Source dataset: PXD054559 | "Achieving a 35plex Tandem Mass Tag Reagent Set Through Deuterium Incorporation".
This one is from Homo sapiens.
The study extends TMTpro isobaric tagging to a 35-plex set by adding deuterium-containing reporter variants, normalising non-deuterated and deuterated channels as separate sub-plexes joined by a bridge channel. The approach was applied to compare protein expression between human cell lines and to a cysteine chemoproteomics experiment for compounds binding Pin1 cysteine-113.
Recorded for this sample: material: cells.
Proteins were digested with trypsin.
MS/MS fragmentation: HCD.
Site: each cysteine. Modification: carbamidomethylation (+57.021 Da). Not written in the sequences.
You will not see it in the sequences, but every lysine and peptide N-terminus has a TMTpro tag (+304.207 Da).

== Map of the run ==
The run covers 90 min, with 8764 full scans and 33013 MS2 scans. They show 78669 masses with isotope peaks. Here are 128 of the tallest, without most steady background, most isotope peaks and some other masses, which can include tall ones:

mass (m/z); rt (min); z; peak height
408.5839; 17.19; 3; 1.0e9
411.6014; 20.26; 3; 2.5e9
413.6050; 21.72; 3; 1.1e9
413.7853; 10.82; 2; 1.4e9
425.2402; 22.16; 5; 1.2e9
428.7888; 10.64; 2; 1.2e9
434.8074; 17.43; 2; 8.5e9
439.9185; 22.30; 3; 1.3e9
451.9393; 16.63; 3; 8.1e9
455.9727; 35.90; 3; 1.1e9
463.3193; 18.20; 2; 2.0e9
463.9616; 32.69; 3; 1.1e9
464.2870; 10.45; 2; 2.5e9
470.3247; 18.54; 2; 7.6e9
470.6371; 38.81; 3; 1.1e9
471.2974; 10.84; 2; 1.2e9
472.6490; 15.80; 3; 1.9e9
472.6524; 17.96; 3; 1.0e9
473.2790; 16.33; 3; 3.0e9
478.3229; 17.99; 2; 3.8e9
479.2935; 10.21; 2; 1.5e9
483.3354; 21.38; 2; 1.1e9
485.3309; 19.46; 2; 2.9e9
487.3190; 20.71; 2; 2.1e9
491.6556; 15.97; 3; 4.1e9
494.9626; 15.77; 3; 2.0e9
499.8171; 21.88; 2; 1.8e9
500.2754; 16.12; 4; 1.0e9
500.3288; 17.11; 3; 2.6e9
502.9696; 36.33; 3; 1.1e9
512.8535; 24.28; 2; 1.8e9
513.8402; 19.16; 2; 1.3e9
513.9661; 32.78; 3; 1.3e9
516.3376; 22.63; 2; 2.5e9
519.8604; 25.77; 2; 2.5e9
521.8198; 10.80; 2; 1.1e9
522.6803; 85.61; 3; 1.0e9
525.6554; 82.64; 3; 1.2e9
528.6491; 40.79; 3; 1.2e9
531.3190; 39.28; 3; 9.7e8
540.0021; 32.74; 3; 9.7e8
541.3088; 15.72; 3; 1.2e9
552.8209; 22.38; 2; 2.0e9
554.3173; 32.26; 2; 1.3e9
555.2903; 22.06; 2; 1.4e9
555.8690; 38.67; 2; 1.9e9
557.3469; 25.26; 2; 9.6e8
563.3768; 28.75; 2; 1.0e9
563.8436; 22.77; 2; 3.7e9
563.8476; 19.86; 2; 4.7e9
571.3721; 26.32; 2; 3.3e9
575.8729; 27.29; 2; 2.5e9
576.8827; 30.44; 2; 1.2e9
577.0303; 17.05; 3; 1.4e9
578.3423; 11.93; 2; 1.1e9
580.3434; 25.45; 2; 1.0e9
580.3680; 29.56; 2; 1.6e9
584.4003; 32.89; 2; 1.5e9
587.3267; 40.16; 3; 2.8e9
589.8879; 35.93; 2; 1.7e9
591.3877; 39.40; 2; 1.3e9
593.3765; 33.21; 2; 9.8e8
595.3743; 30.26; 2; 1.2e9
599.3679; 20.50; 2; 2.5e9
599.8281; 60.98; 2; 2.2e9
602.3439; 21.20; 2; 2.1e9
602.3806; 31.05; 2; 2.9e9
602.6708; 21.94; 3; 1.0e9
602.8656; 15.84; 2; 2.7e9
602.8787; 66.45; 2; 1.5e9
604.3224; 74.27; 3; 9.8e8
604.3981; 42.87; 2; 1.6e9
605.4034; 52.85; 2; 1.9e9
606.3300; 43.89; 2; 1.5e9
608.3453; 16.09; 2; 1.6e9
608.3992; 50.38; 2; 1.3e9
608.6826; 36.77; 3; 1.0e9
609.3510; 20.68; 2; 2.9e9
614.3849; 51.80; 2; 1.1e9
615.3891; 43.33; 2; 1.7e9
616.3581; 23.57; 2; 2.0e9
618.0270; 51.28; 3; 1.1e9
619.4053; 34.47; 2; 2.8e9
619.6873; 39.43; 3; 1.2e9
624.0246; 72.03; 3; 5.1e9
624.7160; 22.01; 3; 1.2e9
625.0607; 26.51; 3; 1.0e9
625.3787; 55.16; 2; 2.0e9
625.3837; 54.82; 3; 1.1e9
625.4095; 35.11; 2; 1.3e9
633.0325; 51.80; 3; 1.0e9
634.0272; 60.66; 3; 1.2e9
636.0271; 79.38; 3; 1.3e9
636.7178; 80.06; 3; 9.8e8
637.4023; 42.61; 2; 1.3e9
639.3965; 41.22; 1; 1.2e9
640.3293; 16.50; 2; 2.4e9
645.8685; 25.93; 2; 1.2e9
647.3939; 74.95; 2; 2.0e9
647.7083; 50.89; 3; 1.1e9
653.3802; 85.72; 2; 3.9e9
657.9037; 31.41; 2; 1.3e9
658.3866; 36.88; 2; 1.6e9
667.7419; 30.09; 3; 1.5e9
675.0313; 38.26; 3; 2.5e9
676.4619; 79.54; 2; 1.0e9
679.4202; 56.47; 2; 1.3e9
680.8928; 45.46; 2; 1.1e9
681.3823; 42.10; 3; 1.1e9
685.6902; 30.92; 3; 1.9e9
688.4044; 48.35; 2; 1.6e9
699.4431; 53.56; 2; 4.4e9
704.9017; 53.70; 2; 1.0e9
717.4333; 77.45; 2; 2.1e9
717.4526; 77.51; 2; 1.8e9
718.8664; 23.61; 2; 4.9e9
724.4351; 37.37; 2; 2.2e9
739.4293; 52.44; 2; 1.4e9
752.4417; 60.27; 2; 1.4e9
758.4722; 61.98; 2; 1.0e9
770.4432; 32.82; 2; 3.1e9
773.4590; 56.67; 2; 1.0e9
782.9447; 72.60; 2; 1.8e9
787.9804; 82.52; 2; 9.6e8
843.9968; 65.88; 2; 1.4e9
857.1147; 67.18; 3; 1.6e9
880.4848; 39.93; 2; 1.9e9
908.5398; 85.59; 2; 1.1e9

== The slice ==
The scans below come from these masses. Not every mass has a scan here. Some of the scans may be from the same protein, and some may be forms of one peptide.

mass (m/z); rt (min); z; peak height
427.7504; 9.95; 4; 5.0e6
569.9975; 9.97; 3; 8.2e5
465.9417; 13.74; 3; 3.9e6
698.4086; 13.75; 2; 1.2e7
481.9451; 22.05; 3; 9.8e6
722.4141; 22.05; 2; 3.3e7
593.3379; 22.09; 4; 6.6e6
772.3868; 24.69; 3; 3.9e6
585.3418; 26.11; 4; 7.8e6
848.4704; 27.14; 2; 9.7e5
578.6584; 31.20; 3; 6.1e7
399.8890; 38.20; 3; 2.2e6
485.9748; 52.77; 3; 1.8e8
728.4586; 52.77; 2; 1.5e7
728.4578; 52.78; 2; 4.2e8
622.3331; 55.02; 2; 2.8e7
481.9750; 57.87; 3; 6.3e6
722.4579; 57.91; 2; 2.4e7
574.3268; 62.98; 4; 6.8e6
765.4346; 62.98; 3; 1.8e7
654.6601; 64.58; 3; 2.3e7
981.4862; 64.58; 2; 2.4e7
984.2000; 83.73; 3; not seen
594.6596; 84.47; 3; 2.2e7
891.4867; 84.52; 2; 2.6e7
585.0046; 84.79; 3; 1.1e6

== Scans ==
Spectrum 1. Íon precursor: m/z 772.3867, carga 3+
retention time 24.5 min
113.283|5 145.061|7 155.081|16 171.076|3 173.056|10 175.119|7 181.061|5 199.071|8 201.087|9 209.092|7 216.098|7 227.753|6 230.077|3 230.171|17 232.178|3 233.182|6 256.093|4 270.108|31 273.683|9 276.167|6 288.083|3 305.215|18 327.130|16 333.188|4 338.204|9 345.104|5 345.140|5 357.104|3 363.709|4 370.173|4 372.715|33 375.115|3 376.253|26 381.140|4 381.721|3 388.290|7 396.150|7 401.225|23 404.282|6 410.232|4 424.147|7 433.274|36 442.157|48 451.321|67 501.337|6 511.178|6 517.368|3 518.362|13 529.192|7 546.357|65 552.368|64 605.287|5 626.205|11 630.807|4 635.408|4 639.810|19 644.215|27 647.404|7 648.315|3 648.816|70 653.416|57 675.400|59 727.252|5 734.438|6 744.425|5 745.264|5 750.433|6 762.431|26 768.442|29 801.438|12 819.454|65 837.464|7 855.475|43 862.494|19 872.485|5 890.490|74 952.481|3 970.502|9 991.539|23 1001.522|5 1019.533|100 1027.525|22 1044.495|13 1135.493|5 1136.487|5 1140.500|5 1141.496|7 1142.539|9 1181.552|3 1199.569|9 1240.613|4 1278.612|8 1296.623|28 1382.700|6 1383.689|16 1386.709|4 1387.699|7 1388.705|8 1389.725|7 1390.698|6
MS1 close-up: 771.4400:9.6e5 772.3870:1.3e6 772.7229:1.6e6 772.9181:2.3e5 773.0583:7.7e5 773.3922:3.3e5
Top hit: AGLESGAEPGDGDSDTTK 99%
Source protein: H/ACA ribonucleoprotein complex subunit DKC1 (DKC1, O60832)
Peaks accounted for:
145.061	internal SG
155.081	internal PG
173.056	internal GD
201.087	internal AE
216.098	internal SGA
230.077	internal GDG
270.108	internal PGD
288.083	internal DGD
305.215	tag ion
327.130	internal PGDG
345.104	internal GDGD
345.140	internal ESGA
375.115	internal DGDS
376.253	b1
433.274	b2
442.157	internal PGDGD
451.321	y1
518.362	a3
529.192	internal PGDGDS
546.357	b3
552.368	y2
635.408	y3-H2O
639.810	y10-H2O^2
647.404	a4
648.816	y10^2
653.416	y3
675.400	b4
734.438	a5
744.425	b5-H2O
750.433	y4-H2O
762.431	b5
768.442	y4
801.438	b6-H2O
819.454	b6
837.464	y5-H2O
855.475	y5
862.494	a7
872.485	b7-H2O
890.490	b7
970.502	y6
991.539	a8
1001.522	b8-H2O
1019.533	b8
1027.525	y7
1181.552	y9-H2O
1199.569	y9
1278.612	y10-H2O
1296.623	y10

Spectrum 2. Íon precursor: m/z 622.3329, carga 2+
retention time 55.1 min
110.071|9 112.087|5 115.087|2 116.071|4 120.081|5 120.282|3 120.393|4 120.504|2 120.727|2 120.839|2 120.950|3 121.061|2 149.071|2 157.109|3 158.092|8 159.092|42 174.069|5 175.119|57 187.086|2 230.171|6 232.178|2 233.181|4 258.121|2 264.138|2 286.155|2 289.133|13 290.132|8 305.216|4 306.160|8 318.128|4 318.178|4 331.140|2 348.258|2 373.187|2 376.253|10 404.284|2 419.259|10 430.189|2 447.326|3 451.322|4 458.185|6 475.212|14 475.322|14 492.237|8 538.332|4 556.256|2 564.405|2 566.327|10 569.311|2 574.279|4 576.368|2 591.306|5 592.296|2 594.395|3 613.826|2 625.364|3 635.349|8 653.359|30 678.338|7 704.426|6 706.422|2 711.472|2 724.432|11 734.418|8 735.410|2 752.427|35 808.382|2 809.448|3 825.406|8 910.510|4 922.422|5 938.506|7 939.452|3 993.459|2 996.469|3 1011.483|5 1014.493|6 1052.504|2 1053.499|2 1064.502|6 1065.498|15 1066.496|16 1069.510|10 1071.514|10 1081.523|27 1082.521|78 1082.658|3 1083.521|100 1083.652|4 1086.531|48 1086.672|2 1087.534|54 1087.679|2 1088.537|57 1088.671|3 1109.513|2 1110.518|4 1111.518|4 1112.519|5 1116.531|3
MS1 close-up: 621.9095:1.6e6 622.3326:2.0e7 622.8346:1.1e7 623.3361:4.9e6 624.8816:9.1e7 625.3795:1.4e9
Top hit: NFSVWMR 99%
Source protein: Poly [ADP-ribose] polymerase 2 (PARP2, Q9UGN5)
Peaks accounted for:
112.087	immonium R-NH3
120.081	immonium F
157.109	y1-H2O
158.092	y1-NH3
159.092	immonium W
175.119	y1
289.133	y2-NH3
305.216	tag ion
306.160	y2
373.187	internal SVW
419.259	b1
475.212	y3-NH3
492.237	y3
538.332	a2
566.327	b2
574.279	y4-NH3
591.306	y4
613.826	precursor-NH3^2
625.364	a3
635.349	b3-H2O
653.359	b3
678.338	y5
724.432	a4
734.418	b4-H2O
752.427	b4
808.382	y6-NH3
825.406	y6
910.510	a5
938.506	b5

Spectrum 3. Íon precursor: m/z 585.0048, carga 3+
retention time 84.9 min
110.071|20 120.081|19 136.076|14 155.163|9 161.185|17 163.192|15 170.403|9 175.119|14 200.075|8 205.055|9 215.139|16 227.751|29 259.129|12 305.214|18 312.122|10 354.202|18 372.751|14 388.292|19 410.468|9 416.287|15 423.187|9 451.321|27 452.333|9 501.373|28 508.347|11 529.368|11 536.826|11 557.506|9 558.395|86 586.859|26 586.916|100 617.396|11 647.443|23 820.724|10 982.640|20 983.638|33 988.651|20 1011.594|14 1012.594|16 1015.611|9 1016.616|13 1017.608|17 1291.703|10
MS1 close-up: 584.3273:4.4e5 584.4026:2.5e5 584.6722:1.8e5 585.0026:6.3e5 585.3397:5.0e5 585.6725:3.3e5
Top hit: unknown

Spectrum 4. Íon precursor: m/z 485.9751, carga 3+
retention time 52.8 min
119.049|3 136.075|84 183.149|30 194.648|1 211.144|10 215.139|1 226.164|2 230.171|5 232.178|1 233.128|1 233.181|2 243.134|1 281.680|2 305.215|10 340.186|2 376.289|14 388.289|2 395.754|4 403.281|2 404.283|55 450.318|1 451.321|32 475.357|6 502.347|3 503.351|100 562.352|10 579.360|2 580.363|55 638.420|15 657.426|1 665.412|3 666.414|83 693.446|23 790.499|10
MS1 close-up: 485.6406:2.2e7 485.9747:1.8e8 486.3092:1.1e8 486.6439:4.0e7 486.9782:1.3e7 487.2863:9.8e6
Top hit: VVYPLEK 99%
Source protein: H/ACA ribonucleoprotein complex subunit DKC1 (DKC1, O60832)
Peaks accounted for:
136.075	immonium Y
183.149	internal PL-CO
211.144	internal PL
215.139	internal LE-CO
226.164	y1^2
243.134	internal LE
281.680	y2-H2O^2
305.215	tag ion
340.186	internal PLE
376.289	a1
395.754	y4^2
404.283	b1
451.321	y1
475.357	a2
503.351	b2
562.352	y2-H2O
580.363	y2
638.420	a3
666.414	b3
693.446	y3
790.499	y4

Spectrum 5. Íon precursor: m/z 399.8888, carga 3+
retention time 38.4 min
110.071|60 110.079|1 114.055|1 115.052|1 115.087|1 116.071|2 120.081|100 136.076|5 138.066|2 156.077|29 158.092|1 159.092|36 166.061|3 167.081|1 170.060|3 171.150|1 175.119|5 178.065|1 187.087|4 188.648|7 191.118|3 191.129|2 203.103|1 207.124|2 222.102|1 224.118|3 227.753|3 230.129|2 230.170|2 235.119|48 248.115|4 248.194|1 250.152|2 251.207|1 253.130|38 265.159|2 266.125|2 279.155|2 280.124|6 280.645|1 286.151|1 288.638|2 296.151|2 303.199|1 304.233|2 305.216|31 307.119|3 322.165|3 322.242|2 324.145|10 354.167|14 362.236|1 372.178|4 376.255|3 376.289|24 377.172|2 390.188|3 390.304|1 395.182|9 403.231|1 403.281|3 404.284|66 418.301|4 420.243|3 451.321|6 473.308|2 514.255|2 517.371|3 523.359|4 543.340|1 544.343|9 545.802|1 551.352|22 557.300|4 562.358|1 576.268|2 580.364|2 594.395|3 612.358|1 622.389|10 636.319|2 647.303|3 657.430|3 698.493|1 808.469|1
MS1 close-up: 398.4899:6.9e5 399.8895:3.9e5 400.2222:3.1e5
Top hit: VFAWHPH 98%
Source protein: Aladin (AAAS, Q9NRG9)
Peaks accounted for:
110.071	immonium H
120.081	immonium F
138.066	y1-H2O
156.077	y1
159.092	immonium W
235.119	y2-H2O
253.130	y2
288.638	y4^2
296.151	internal WH-CO
305.216	tag ion
324.145	internal WH
372.178	y3-H2O
376.289	a1
390.188	y3
395.182	internal AWH
404.284	b1
523.359	a2
551.352	b2
576.268	y4
594.395	a3
622.389	b3
647.303	y5
808.469	b4

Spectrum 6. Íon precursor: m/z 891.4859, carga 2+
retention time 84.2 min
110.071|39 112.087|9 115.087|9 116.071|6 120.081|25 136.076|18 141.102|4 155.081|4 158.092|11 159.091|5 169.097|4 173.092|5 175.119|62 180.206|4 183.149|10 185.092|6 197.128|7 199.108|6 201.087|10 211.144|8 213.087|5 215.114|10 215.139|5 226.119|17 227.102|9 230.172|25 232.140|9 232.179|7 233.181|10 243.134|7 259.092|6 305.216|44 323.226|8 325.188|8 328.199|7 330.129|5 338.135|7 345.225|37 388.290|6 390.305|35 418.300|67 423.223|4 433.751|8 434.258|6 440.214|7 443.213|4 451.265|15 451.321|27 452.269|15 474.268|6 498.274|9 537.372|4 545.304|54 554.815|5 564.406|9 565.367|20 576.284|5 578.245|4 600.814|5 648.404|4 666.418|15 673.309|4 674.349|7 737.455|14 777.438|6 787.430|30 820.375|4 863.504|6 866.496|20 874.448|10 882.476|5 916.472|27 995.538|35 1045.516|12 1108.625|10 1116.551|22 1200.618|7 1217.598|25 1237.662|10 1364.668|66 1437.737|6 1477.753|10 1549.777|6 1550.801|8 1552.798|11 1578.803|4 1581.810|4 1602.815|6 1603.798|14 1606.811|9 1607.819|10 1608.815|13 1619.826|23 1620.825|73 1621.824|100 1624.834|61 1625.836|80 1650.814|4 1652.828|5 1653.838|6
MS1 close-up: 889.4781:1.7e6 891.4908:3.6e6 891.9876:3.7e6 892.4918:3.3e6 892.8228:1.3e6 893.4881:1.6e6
Top hit: IFTAEELEAEIGR 99%
Source protein: Heat shock 70 kDa protein 13 (HSPA13, P48723)
Peaks accounted for:
112.087	immonium R-NH3
120.081	immonium F
155.081	internal TA-H2O
158.092	y1-NH3
173.092	internal TA
175.119	y1
201.087	internal AE
215.114	y2-NH3
215.139	internal EL-CO
232.140	y2
243.134	internal EL
259.092	internal EE
305.216	tag ion
328.199	y3-NH3
330.129	internal AEE
345.225	y3
390.305	a1
418.300	b1
443.213	internal AEEL
474.268	y4
537.372	a2
545.304	y5
565.367	b2
648.404	b3-H2O
666.418	b3
674.349	y6
737.455	b4
787.430	y7
866.496	b5
882.476	precursor-H2O^2
916.472	y8
995.538	b6
1045.516	y9
1108.625	b7
1116.551	y10
1217.598	y11
1237.662	b8
1364.668	y12
1437.737	b10

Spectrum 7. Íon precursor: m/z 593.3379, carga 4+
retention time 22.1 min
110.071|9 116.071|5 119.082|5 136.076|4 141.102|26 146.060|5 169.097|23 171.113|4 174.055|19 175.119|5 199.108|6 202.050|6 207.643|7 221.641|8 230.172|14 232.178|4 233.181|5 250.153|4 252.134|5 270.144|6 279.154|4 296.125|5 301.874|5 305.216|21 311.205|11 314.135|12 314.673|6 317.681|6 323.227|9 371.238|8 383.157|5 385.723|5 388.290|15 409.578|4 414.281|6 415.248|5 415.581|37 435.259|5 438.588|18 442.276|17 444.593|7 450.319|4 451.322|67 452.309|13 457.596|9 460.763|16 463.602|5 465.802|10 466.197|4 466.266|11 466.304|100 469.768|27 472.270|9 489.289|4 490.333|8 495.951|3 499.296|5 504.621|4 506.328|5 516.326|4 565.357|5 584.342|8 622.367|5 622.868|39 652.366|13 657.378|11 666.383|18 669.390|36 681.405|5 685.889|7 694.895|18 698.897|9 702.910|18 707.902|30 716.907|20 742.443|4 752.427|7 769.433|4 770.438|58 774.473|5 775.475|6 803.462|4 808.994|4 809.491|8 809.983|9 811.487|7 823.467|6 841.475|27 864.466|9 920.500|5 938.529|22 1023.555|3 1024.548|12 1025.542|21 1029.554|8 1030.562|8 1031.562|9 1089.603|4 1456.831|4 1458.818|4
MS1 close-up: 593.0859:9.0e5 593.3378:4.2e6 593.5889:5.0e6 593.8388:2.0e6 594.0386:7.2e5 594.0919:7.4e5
Top hit: HGKPTDSTPATW(diox)K 90%
Source protein: H/ACA ribonucleoprotein complex subunit DKC1 (DKC1, O60832)
Peaks accounted for:
110.071	immonium H
141.102	internal PA-CO
169.097	internal PA
171.113	internal PT-CO
199.108	internal PT
221.641	b1^2
250.153	b2^2
252.134	internal TPA-H2O
270.144	internal TPA
296.125	internal PTD-H2O
305.216	tag ion
311.205	b3^3
314.135	internal PTD
385.723	y3^2
414.281	a1
415.581	b6^3
442.276	b1
444.593	b7^3
451.322	y1
460.763	y5-H2O^2
466.304	b3^2
469.768	y5^2
490.333	internal GK
499.296	b2
565.357	b5^2
622.868	b6^2
652.366	y2-NH3
657.378	b7-H2O^2
666.383	b7^2
669.390	y2
707.902	b8-H2O^2
716.907	b8^2
752.427	y3-H2O
770.438	y3
823.467	y4-H2O
841.475	y4
938.529	y5

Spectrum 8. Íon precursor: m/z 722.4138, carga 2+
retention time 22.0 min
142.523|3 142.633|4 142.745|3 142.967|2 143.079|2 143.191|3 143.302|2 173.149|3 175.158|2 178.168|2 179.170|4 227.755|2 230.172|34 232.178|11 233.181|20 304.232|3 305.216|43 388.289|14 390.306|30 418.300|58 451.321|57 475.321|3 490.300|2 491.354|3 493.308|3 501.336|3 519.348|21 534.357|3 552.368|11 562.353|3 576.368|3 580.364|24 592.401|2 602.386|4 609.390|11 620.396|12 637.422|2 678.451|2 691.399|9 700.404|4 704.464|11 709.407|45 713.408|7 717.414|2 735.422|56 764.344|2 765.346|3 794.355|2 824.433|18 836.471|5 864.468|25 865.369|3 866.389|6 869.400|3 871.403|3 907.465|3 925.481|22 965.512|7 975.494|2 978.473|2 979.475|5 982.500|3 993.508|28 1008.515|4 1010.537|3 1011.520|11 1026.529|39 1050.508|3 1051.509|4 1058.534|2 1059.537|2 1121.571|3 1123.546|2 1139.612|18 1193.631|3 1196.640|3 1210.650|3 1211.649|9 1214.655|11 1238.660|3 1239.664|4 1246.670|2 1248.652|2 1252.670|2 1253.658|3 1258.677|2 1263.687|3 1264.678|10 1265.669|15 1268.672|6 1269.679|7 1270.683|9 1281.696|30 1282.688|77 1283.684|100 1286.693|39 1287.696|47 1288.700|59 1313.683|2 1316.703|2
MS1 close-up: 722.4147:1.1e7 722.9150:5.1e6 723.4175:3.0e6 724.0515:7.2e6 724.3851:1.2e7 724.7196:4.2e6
Top hit: LTTDEEK 99%
Source protein: Ribosomal oxygenase 2 (RIOX2, Q8IUF8)
Peaks accounted for:
305.216	tag ion
390.306	a1
418.300	b1
451.321	y1
491.354	a2
501.336	b2-H2O
519.348	b2
562.353	y2-H2O
580.364	y2
592.401	a3
602.386	b3-H2O
620.396	b3
691.399	y3-H2O
709.407	y3
713.408	precursor-H2O^2
717.414	b4-H2O
735.422	b4
824.433	y4
836.471	a5
864.468	b5
907.465	y5-H2O
925.481	y5
965.512	a6
975.494	b6-H2O
993.508	b6
1008.515	y6-H2O
1026.529	y6

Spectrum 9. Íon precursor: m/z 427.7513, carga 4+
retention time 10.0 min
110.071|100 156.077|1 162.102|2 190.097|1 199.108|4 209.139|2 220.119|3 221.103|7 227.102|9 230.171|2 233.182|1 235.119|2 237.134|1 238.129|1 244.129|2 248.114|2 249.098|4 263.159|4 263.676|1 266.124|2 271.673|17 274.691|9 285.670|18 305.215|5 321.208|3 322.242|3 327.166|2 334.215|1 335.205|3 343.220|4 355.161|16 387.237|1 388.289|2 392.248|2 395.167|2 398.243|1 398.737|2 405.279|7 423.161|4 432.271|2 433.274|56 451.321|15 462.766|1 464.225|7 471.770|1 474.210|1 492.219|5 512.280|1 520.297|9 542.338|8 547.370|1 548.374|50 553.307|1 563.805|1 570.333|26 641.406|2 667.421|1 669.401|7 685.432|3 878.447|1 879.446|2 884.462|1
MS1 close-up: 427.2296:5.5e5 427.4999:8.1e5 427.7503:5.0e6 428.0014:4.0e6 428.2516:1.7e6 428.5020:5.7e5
Top hit: QHVPEQHPK 99%
Source protein: Protein unc-45 homolog A (UNC45A, Q9H3U1)
Peaks accounted for:
110.071	immonium H
199.108	internal PE-CO
209.139	internal HV-CO
227.102	internal PE
235.119	internal HP
237.134	internal HV
238.129	internal QH-CO
266.124	internal QH
274.691	y2^2
285.670	b2^2
305.215	tag ion
335.205	b3^2
343.220	y3^2
355.161	internal PEQ
395.167	internal EQH
398.737	y4-NH3^2
405.279	a1
433.274	b1
451.321	y1
462.766	y5-H2O^2
471.770	y5^2
492.219	internal PEQH
512.280	b6^2
520.297	y6^2
542.338	a2
548.374	y2
553.307	b2-NH3
570.333	b2
641.406	a3
667.421	y3-H2O
669.401	b3
685.432	y3

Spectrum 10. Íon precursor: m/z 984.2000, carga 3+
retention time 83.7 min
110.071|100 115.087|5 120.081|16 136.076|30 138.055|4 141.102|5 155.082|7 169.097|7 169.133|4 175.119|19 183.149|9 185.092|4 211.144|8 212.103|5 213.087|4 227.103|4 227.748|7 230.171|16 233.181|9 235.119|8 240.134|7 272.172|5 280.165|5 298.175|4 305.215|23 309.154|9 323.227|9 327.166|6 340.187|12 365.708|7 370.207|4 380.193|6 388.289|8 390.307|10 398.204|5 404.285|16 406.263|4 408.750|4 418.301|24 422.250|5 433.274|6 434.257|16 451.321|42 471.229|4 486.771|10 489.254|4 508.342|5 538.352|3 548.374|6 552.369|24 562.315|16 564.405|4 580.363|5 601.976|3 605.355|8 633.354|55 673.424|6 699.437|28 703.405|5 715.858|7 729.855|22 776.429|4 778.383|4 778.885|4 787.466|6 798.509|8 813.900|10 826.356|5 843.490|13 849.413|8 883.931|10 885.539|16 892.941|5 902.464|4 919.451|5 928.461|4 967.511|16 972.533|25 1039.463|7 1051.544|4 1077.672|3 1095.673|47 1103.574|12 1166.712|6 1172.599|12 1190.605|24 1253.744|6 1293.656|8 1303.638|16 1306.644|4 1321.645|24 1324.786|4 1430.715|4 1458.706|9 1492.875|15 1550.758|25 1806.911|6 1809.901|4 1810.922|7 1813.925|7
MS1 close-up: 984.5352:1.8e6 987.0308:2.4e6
Top hit: EQAPLEMSMHPAASAPLSVFTK 99%
Source protein: Transcription initiation factor TFIID subunit 2 (TAF2, Q6P1X5)
Peaks accounted for:
110.071	immonium H
120.081	immonium F
141.102	internal AP-CO
169.097	internal AP
183.149	internal PL-CO
211.144	internal PL
235.119	internal HP
240.134	internal PAA
280.165	internal PLS-H2O
298.175	internal PLS
305.215	tag ion
327.166	internal PAAS
340.187	internal PLE
398.204	internal PAASA
406.263	a1
434.257	b1
451.321	y1
471.229	internal PLEM
552.369	y2
562.315	b2
605.355	a3
633.354	b3
699.437	y3
729.855	b10^2
778.383	b11^2
778.885	b11^2+i
798.509	y4
813.900	b12^2
843.490	b5
849.413	b13^2
883.931	b14-H2O^2
885.539	y5
892.941	b14^2
919.451	b15-H2O^2
928.461	b15^2
972.533	b6
1077.672	y7-H2O
1095.673	y7
1103.574	b7
1166.712	y8
1172.599	b8-H2O
1190.605	b8
1253.744	y9
1293.656	a9
1303.638	b9-H2O
1321.645	b9
1324.786	y10
1430.715	a10
1458.706	b10
1492.875	y12

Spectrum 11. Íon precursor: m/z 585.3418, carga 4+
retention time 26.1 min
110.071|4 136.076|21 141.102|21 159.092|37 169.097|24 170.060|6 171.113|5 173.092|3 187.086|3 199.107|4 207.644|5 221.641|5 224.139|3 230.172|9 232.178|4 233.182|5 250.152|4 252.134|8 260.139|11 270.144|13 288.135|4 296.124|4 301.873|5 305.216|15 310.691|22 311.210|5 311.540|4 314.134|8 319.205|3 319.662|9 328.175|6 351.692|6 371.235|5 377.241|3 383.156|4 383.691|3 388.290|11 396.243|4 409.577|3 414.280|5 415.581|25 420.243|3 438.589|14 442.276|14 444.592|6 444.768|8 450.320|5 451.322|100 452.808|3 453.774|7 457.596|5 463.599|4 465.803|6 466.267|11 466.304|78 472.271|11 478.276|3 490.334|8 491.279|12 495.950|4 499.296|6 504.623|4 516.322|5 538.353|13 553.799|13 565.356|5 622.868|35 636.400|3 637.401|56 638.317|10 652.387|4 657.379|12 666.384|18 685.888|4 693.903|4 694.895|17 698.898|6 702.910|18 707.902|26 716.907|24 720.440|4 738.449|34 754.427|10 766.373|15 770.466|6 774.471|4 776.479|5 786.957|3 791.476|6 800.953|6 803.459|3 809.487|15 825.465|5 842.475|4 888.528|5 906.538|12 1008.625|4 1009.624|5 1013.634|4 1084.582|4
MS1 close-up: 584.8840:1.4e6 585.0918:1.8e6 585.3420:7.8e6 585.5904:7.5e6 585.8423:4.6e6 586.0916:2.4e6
Compared with scan 7, this peptide measures about 31.98 Da lighter. Shared peaks include that scan's b3^2, b5^2, b6^2, b6^3, b7^2, b7^3, b8^2 and y1. Shifted by that mass, divided by the ion's charge: scan 7's y2 to 637.401, y3 to 738.449, y4 to 809.487, y5 to 906.538, y5^2 to 453.774.
Top hit: HGKPTDSTPATWK 99%
Source protein: H/ACA ribonucleoprotein complex subunit DKC1 (DKC1, O60832)
Peaks accounted for:
110.071	immonium H
141.102	internal PA-CO
159.092	immonium W
169.097	internal PA
171.113	internal PT-CO
173.092	internal AT
199.107	internal PT
221.641	b1^2
250.152	b2^2
252.134	internal TPA-H2O
260.139	internal TW-CO
270.144	internal TPA
288.135	internal TW
296.124	internal PTD-H2O
305.216	tag ion
310.691	y2-NH3^2
314.134	internal PTD
319.205	y2^2
377.241	b5^3
396.243	y4-H2O^2
414.280	a1
415.581	b6^3
442.276	b1
444.592	b7^3
444.768	y5-H2O^2
451.322	y1
453.774	y5^2
466.304	b3^2
478.276	b8^3
490.334	internal GK
499.296	b2
565.356	b5^2
622.868	b6^2
637.401	y2
657.379	b7-H2O^2
666.384	b7^2
707.902	b8-H2O^2
716.907	b8^2
720.440	y3-H2O
738.449	y3
791.476	y4-H2O
800.953	b10^2
809.487	y4
842.475	b11-H2O^2
888.528	y5-H2O
906.538	y5

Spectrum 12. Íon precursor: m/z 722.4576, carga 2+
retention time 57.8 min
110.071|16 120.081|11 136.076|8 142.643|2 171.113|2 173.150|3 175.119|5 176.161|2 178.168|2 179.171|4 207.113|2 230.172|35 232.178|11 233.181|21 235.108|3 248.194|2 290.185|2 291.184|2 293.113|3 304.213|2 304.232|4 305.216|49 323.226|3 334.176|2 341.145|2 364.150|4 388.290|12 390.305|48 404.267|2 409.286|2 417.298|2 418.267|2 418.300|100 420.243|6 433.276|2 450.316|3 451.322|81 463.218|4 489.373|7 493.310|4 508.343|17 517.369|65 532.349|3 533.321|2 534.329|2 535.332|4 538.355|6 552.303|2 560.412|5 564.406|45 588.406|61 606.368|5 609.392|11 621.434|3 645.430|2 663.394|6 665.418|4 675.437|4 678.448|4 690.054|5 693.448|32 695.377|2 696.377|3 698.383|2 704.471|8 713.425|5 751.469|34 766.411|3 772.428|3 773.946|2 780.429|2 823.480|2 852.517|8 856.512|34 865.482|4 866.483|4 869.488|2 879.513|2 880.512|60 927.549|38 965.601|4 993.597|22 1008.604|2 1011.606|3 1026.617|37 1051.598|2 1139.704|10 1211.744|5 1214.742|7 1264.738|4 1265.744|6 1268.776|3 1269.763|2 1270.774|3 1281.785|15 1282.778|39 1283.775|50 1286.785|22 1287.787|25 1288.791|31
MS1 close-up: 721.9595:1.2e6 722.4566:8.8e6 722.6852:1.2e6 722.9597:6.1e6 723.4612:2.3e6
Top hit: IVAYELK 99%
Source protein: Transcription initiation factor TFIID subunit 2 (TAF2, Q6P1X5)
Peaks accounted for:
136.076	immonium Y
171.113	internal VA
207.113	internal AY-CO
235.108	internal AY
293.113	internal YE
305.216	tag ion
334.176	internal VAY
364.150	internal AYE
390.305	a1
418.300	b1
420.243	y4-NH3^2
451.322	y1
463.218	internal VAYE
489.373	a2
517.369	b2
560.412	a3
564.406	y2
588.406	b3
675.437	y3-H2O
693.448	y3
751.469	b4
852.517	a5
856.512	y4
880.512	b5
927.549	y5
965.601	a6
993.597	b6
1008.604	y6-H2O
1026.617	y6

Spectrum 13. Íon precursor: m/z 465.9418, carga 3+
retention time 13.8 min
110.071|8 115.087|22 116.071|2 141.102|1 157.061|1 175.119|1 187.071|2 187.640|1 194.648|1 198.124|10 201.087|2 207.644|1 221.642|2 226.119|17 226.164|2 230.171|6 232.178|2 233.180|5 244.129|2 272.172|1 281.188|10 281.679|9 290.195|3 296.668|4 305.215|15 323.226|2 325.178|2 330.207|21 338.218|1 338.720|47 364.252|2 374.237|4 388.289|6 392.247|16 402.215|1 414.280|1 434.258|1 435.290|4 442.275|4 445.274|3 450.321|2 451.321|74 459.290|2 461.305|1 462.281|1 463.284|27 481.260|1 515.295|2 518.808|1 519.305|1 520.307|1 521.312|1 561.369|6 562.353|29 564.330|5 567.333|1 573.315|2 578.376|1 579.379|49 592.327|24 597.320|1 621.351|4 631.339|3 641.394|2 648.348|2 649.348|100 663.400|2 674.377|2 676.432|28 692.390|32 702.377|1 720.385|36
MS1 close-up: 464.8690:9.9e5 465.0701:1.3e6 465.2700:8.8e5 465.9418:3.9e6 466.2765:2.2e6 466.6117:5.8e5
Top hit: SAEGAPQK 99%
Source protein: Phosphatidylinositol 5-phosphate 4-kinase type-2 gamma (PIP4K2C, Q8TBX8)
Peaks accounted for:
187.071	internal EG
198.124	internal PQ-CO
201.087	internal AE
226.119	internal PQ
226.164	y1^2
281.679	y2-NH3^2
290.195	y2^2
305.215	tag ion
330.207	y3-NH3^2
338.720	y3^2
364.252	a1
374.237	y4^2
392.247	b1
435.290	a2
445.274	b2-H2O
451.321	y1
463.284	b2
561.369	y2-H2O
562.353	y2-NH3
564.330	a3
579.379	y2
592.327	b3
621.351	a4
631.339	b4-H2O
649.348	b4
676.432	y3
692.390	a5
702.377	b5-H2O
720.385	b5

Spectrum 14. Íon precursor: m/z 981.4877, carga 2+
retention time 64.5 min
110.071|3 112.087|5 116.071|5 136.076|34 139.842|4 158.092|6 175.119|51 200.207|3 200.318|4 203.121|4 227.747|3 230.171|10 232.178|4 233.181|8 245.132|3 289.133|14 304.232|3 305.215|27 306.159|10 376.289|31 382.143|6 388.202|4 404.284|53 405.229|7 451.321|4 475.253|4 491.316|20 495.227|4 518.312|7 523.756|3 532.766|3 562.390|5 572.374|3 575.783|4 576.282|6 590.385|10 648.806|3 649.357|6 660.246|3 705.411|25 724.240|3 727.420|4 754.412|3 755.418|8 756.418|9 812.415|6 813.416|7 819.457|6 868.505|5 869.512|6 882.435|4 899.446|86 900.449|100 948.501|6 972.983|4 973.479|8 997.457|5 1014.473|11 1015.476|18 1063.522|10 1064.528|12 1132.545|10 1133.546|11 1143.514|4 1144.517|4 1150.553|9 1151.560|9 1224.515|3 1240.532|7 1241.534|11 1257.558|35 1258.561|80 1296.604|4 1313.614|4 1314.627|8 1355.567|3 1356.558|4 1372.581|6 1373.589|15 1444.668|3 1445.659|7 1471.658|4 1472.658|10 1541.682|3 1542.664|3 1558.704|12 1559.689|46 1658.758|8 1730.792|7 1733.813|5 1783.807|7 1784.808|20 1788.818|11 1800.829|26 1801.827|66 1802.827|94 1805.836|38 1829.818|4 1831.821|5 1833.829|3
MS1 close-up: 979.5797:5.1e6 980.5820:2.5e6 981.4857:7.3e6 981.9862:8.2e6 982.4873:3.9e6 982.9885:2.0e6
Top hit: VSVDNEDSYMLVMR 99%
Source protein: Phosphatidylinositol 5-phosphate 4-kinase type-2 gamma (PIP4K2C, Q8TBX8)
Peaks accounted for:
112.087	immonium R-NH3
136.076	immonium Y
158.092	y1-NH3
175.119	y1
245.132	internal ML
289.133	y2-NH3
305.215	tag ion
306.159	y2
376.289	a1
382.143	internal SYM
388.202	y3-NH3
404.284	b1
405.229	y3
491.316	b2
495.227	internal SYML
518.312	y4
562.390	a3
572.374	b3-H2O
590.385	b3
649.357	y5
705.411	b4
812.415	y6
819.457	b5
882.435	y7-NH3
899.446	y7
948.501	b6
972.983	precursor-NH3^2
973.479	precursor-NH3^2+i
997.457	y8-NH3
1014.473	y8
1063.522	b7
1064.528	b7+i
1132.545	b8-H2O
1133.546	b8-H2O+i
1143.514	y9
1144.517	y9+i
1150.553	b8
1151.560	b8+i
1240.532	y10-NH3
1257.558	y10
1296.604	b9-NH3
1313.614	b9
1355.567	y11-NH3
1372.581	y11
1444.668	b10
1471.658	y12
1541.682	y13-NH3
1558.704	y13

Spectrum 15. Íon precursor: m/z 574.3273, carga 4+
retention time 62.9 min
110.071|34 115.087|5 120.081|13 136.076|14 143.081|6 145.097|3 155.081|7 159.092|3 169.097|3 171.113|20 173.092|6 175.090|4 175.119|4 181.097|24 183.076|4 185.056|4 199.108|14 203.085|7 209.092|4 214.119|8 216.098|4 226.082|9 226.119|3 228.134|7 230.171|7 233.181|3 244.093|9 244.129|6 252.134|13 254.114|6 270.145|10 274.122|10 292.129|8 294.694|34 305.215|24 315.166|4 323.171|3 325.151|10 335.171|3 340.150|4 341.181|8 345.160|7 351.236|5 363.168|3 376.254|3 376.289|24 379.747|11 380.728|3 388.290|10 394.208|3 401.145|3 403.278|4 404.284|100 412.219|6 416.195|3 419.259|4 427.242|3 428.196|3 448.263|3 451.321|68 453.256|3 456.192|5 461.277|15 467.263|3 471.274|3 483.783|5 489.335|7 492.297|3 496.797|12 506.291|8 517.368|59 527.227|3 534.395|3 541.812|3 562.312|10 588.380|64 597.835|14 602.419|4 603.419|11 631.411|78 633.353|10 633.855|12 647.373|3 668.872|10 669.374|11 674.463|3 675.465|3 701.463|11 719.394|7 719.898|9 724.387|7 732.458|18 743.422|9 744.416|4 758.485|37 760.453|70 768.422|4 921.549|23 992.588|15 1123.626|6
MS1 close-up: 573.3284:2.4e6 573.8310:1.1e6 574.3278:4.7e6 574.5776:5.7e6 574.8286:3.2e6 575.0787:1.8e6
Top hit: VINEPTAAAMAYGLHK 99%
Source protein: Heat shock 70 kDa protein 13 (HSPA13, P48723)
Peaks accounted for:
110.071	immonium H
115.087	internal AA-CO
136.076	immonium Y
143.081	internal AA
145.097	internal TA-CO
155.081	internal TA-H2O
171.113	internal GL
173.092	internal TA
175.090	internal AM-CO
181.097	internal PT-H2O
199.108	internal PT
203.085	internal AM
214.119	internal AAA
216.098	internal NE-CO
226.082	internal NE-H2O
226.119	internal TAA-H2O
228.134	internal IN
244.093	internal NE
244.129	internal TAA
252.134	internal PTA-H2O
270.145	internal PTA
274.122	internal AAM
292.129	internal AYG
294.694	y2^2
305.215	tag ion
315.166	internal TAAA
341.181	internal PTAA
345.160	internal AAAM
351.236	y3^2
376.289	a1
379.747	y4^2
404.284	b1
412.219	internal PTAAA
451.321	y1
461.277	y5^2
496.797	y6^2
517.368	b2
562.312	y7^2
588.380	y2
597.835	y8^2
603.419	a3
631.411	b3
633.353	y9^2
633.855	y9^2+i
668.872	y10^2
669.374	y10^2+i
701.463	y3
719.394	y11^2
719.898	y11^2+i
732.458	a4
743.422	b4-NH3
758.485	y4
760.453	b4
921.549	y5
992.588	y6
1123.626	y7

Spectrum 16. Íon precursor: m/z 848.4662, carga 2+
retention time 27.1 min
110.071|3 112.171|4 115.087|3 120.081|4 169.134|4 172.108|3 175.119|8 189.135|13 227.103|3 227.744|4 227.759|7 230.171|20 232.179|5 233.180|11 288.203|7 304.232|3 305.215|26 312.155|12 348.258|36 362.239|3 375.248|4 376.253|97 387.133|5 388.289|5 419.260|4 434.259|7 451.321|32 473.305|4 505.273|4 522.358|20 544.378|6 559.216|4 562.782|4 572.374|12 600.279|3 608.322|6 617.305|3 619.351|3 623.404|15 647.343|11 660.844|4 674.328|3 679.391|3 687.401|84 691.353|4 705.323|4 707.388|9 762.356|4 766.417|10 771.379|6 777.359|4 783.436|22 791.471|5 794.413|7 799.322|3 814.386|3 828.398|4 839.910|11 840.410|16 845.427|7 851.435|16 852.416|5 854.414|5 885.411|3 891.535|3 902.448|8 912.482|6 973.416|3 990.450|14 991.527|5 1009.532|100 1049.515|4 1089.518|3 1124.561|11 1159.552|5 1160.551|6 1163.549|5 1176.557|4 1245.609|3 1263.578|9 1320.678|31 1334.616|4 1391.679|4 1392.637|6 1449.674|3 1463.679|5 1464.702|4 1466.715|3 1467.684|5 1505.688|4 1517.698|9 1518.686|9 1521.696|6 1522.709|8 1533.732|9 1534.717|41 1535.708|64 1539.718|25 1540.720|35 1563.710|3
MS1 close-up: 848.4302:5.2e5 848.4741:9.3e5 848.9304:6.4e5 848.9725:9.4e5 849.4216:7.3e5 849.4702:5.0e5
Top hit: APVDPECTAK 99%
Source protein: Poly [ADP-ribose] polymerase 2 (PARP2, Q9UGN5)
Peaks accounted for:
227.103	internal PE
305.215	tag ion
312.155	internal PVD
348.258	a1
376.253	b1
387.133	internal PEC
451.321	y1
473.305	b2
505.273	y6^2
522.358	y2
544.378	a3
559.216	internal PECTA
562.782	y7^2
572.374	b3
623.404	y3
660.844	y9^2
687.401	b4
766.417	y4-NH3
783.436	y4
912.482	y5
991.527	y6-H2O
1009.532	y6
1124.561	y7
1245.609	b9
1320.678	y9

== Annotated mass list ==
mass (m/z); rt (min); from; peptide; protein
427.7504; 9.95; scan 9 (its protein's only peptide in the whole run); QHVPEQHPK; UNC45A (rests on one peptide)
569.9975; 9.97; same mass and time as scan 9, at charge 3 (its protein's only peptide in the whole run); QHVPEQHPK; UNC45A (rests on one peptide)
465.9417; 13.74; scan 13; SAEGAPQK; PIP4K2C
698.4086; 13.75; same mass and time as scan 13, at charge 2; SAEGAPQK; PIP4K2C
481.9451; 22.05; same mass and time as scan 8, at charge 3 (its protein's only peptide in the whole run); LTTDEEK; RIOX2 (rests on one peptide)
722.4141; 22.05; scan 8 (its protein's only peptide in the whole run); LTTDEEK; RIOX2 (rests on one peptide)
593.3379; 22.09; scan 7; HGKPTDSTPATW(diox)K; DKC1
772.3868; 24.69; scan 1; AGLESGAEPGDGDSDTTK; DKC1
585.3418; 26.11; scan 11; HGKPTDSTPATWK; DKC1
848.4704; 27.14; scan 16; APVDPECTAK; PARP2
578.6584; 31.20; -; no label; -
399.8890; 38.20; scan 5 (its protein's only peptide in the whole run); VFAWHPH; AAAS (rests on one peptide)
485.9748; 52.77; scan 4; VVYPLEK; DKC1
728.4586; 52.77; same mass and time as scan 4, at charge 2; VVYPLEK; DKC1
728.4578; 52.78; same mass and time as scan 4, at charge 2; VVYPLEK; DKC1
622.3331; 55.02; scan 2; NFSVWMR; PARP2
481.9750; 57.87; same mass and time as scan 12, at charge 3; IVAYELK; TAF2
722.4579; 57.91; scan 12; IVAYELK; TAF2
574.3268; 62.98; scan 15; VINEPTAAAMAYGLHK; HSPA13
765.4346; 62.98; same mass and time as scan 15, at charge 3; VINEPTAAAMAYGLHK; HSPA13
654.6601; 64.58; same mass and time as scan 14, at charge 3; VSVDNEDSYMLVMR; PIP4K2C
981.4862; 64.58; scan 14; VSVDNEDSYMLVMR; PIP4K2C
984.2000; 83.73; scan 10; EQAPLEMSMHPAASAPLSVFTK; TAF2
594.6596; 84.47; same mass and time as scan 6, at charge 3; IFTAEELEAEIGR; HSPA13
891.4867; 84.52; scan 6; IFTAEELEAEIGR; HSPA13
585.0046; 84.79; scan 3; no label; -

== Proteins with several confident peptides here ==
- Scans 1, 4, 7 and 11: 3 peptides of H/ACA ribonucleoprotein complex subunit DKC1 (DKC1, O60832). These scans cover residues 285-291, 401-413 and 481-498 of its 514 residues.
- Scans 2 and 16: 2 peptides of Poly [ADP-ribose] polymerase 2 (PARP2, Q9UGN5). These scans cover residues 92-101 and 144-150 of its 583 residues.
- Scans 6 and 15: 2 peptides of Heat shock 70 kDa protein 13 (HSPA13, P48723). These scans cover residues 106-118 and 200-215 of its 471 residues.
- Scans 10 and 12: 2 peptides of Transcription initiation factor TFIID subunit 2 (TAF2, Q6P1X5). These scans cover residues 402-408 and 1115-1136 of its 1199 residues.
- Scans 13 and 14: 2 peptides of Phosphatidylinositol 5-phosphate 4-kinase type-2 gamma (PIP4K2C, Q8TBX8). These scans cover residues 191-204 and 358-365 of its 421 residues.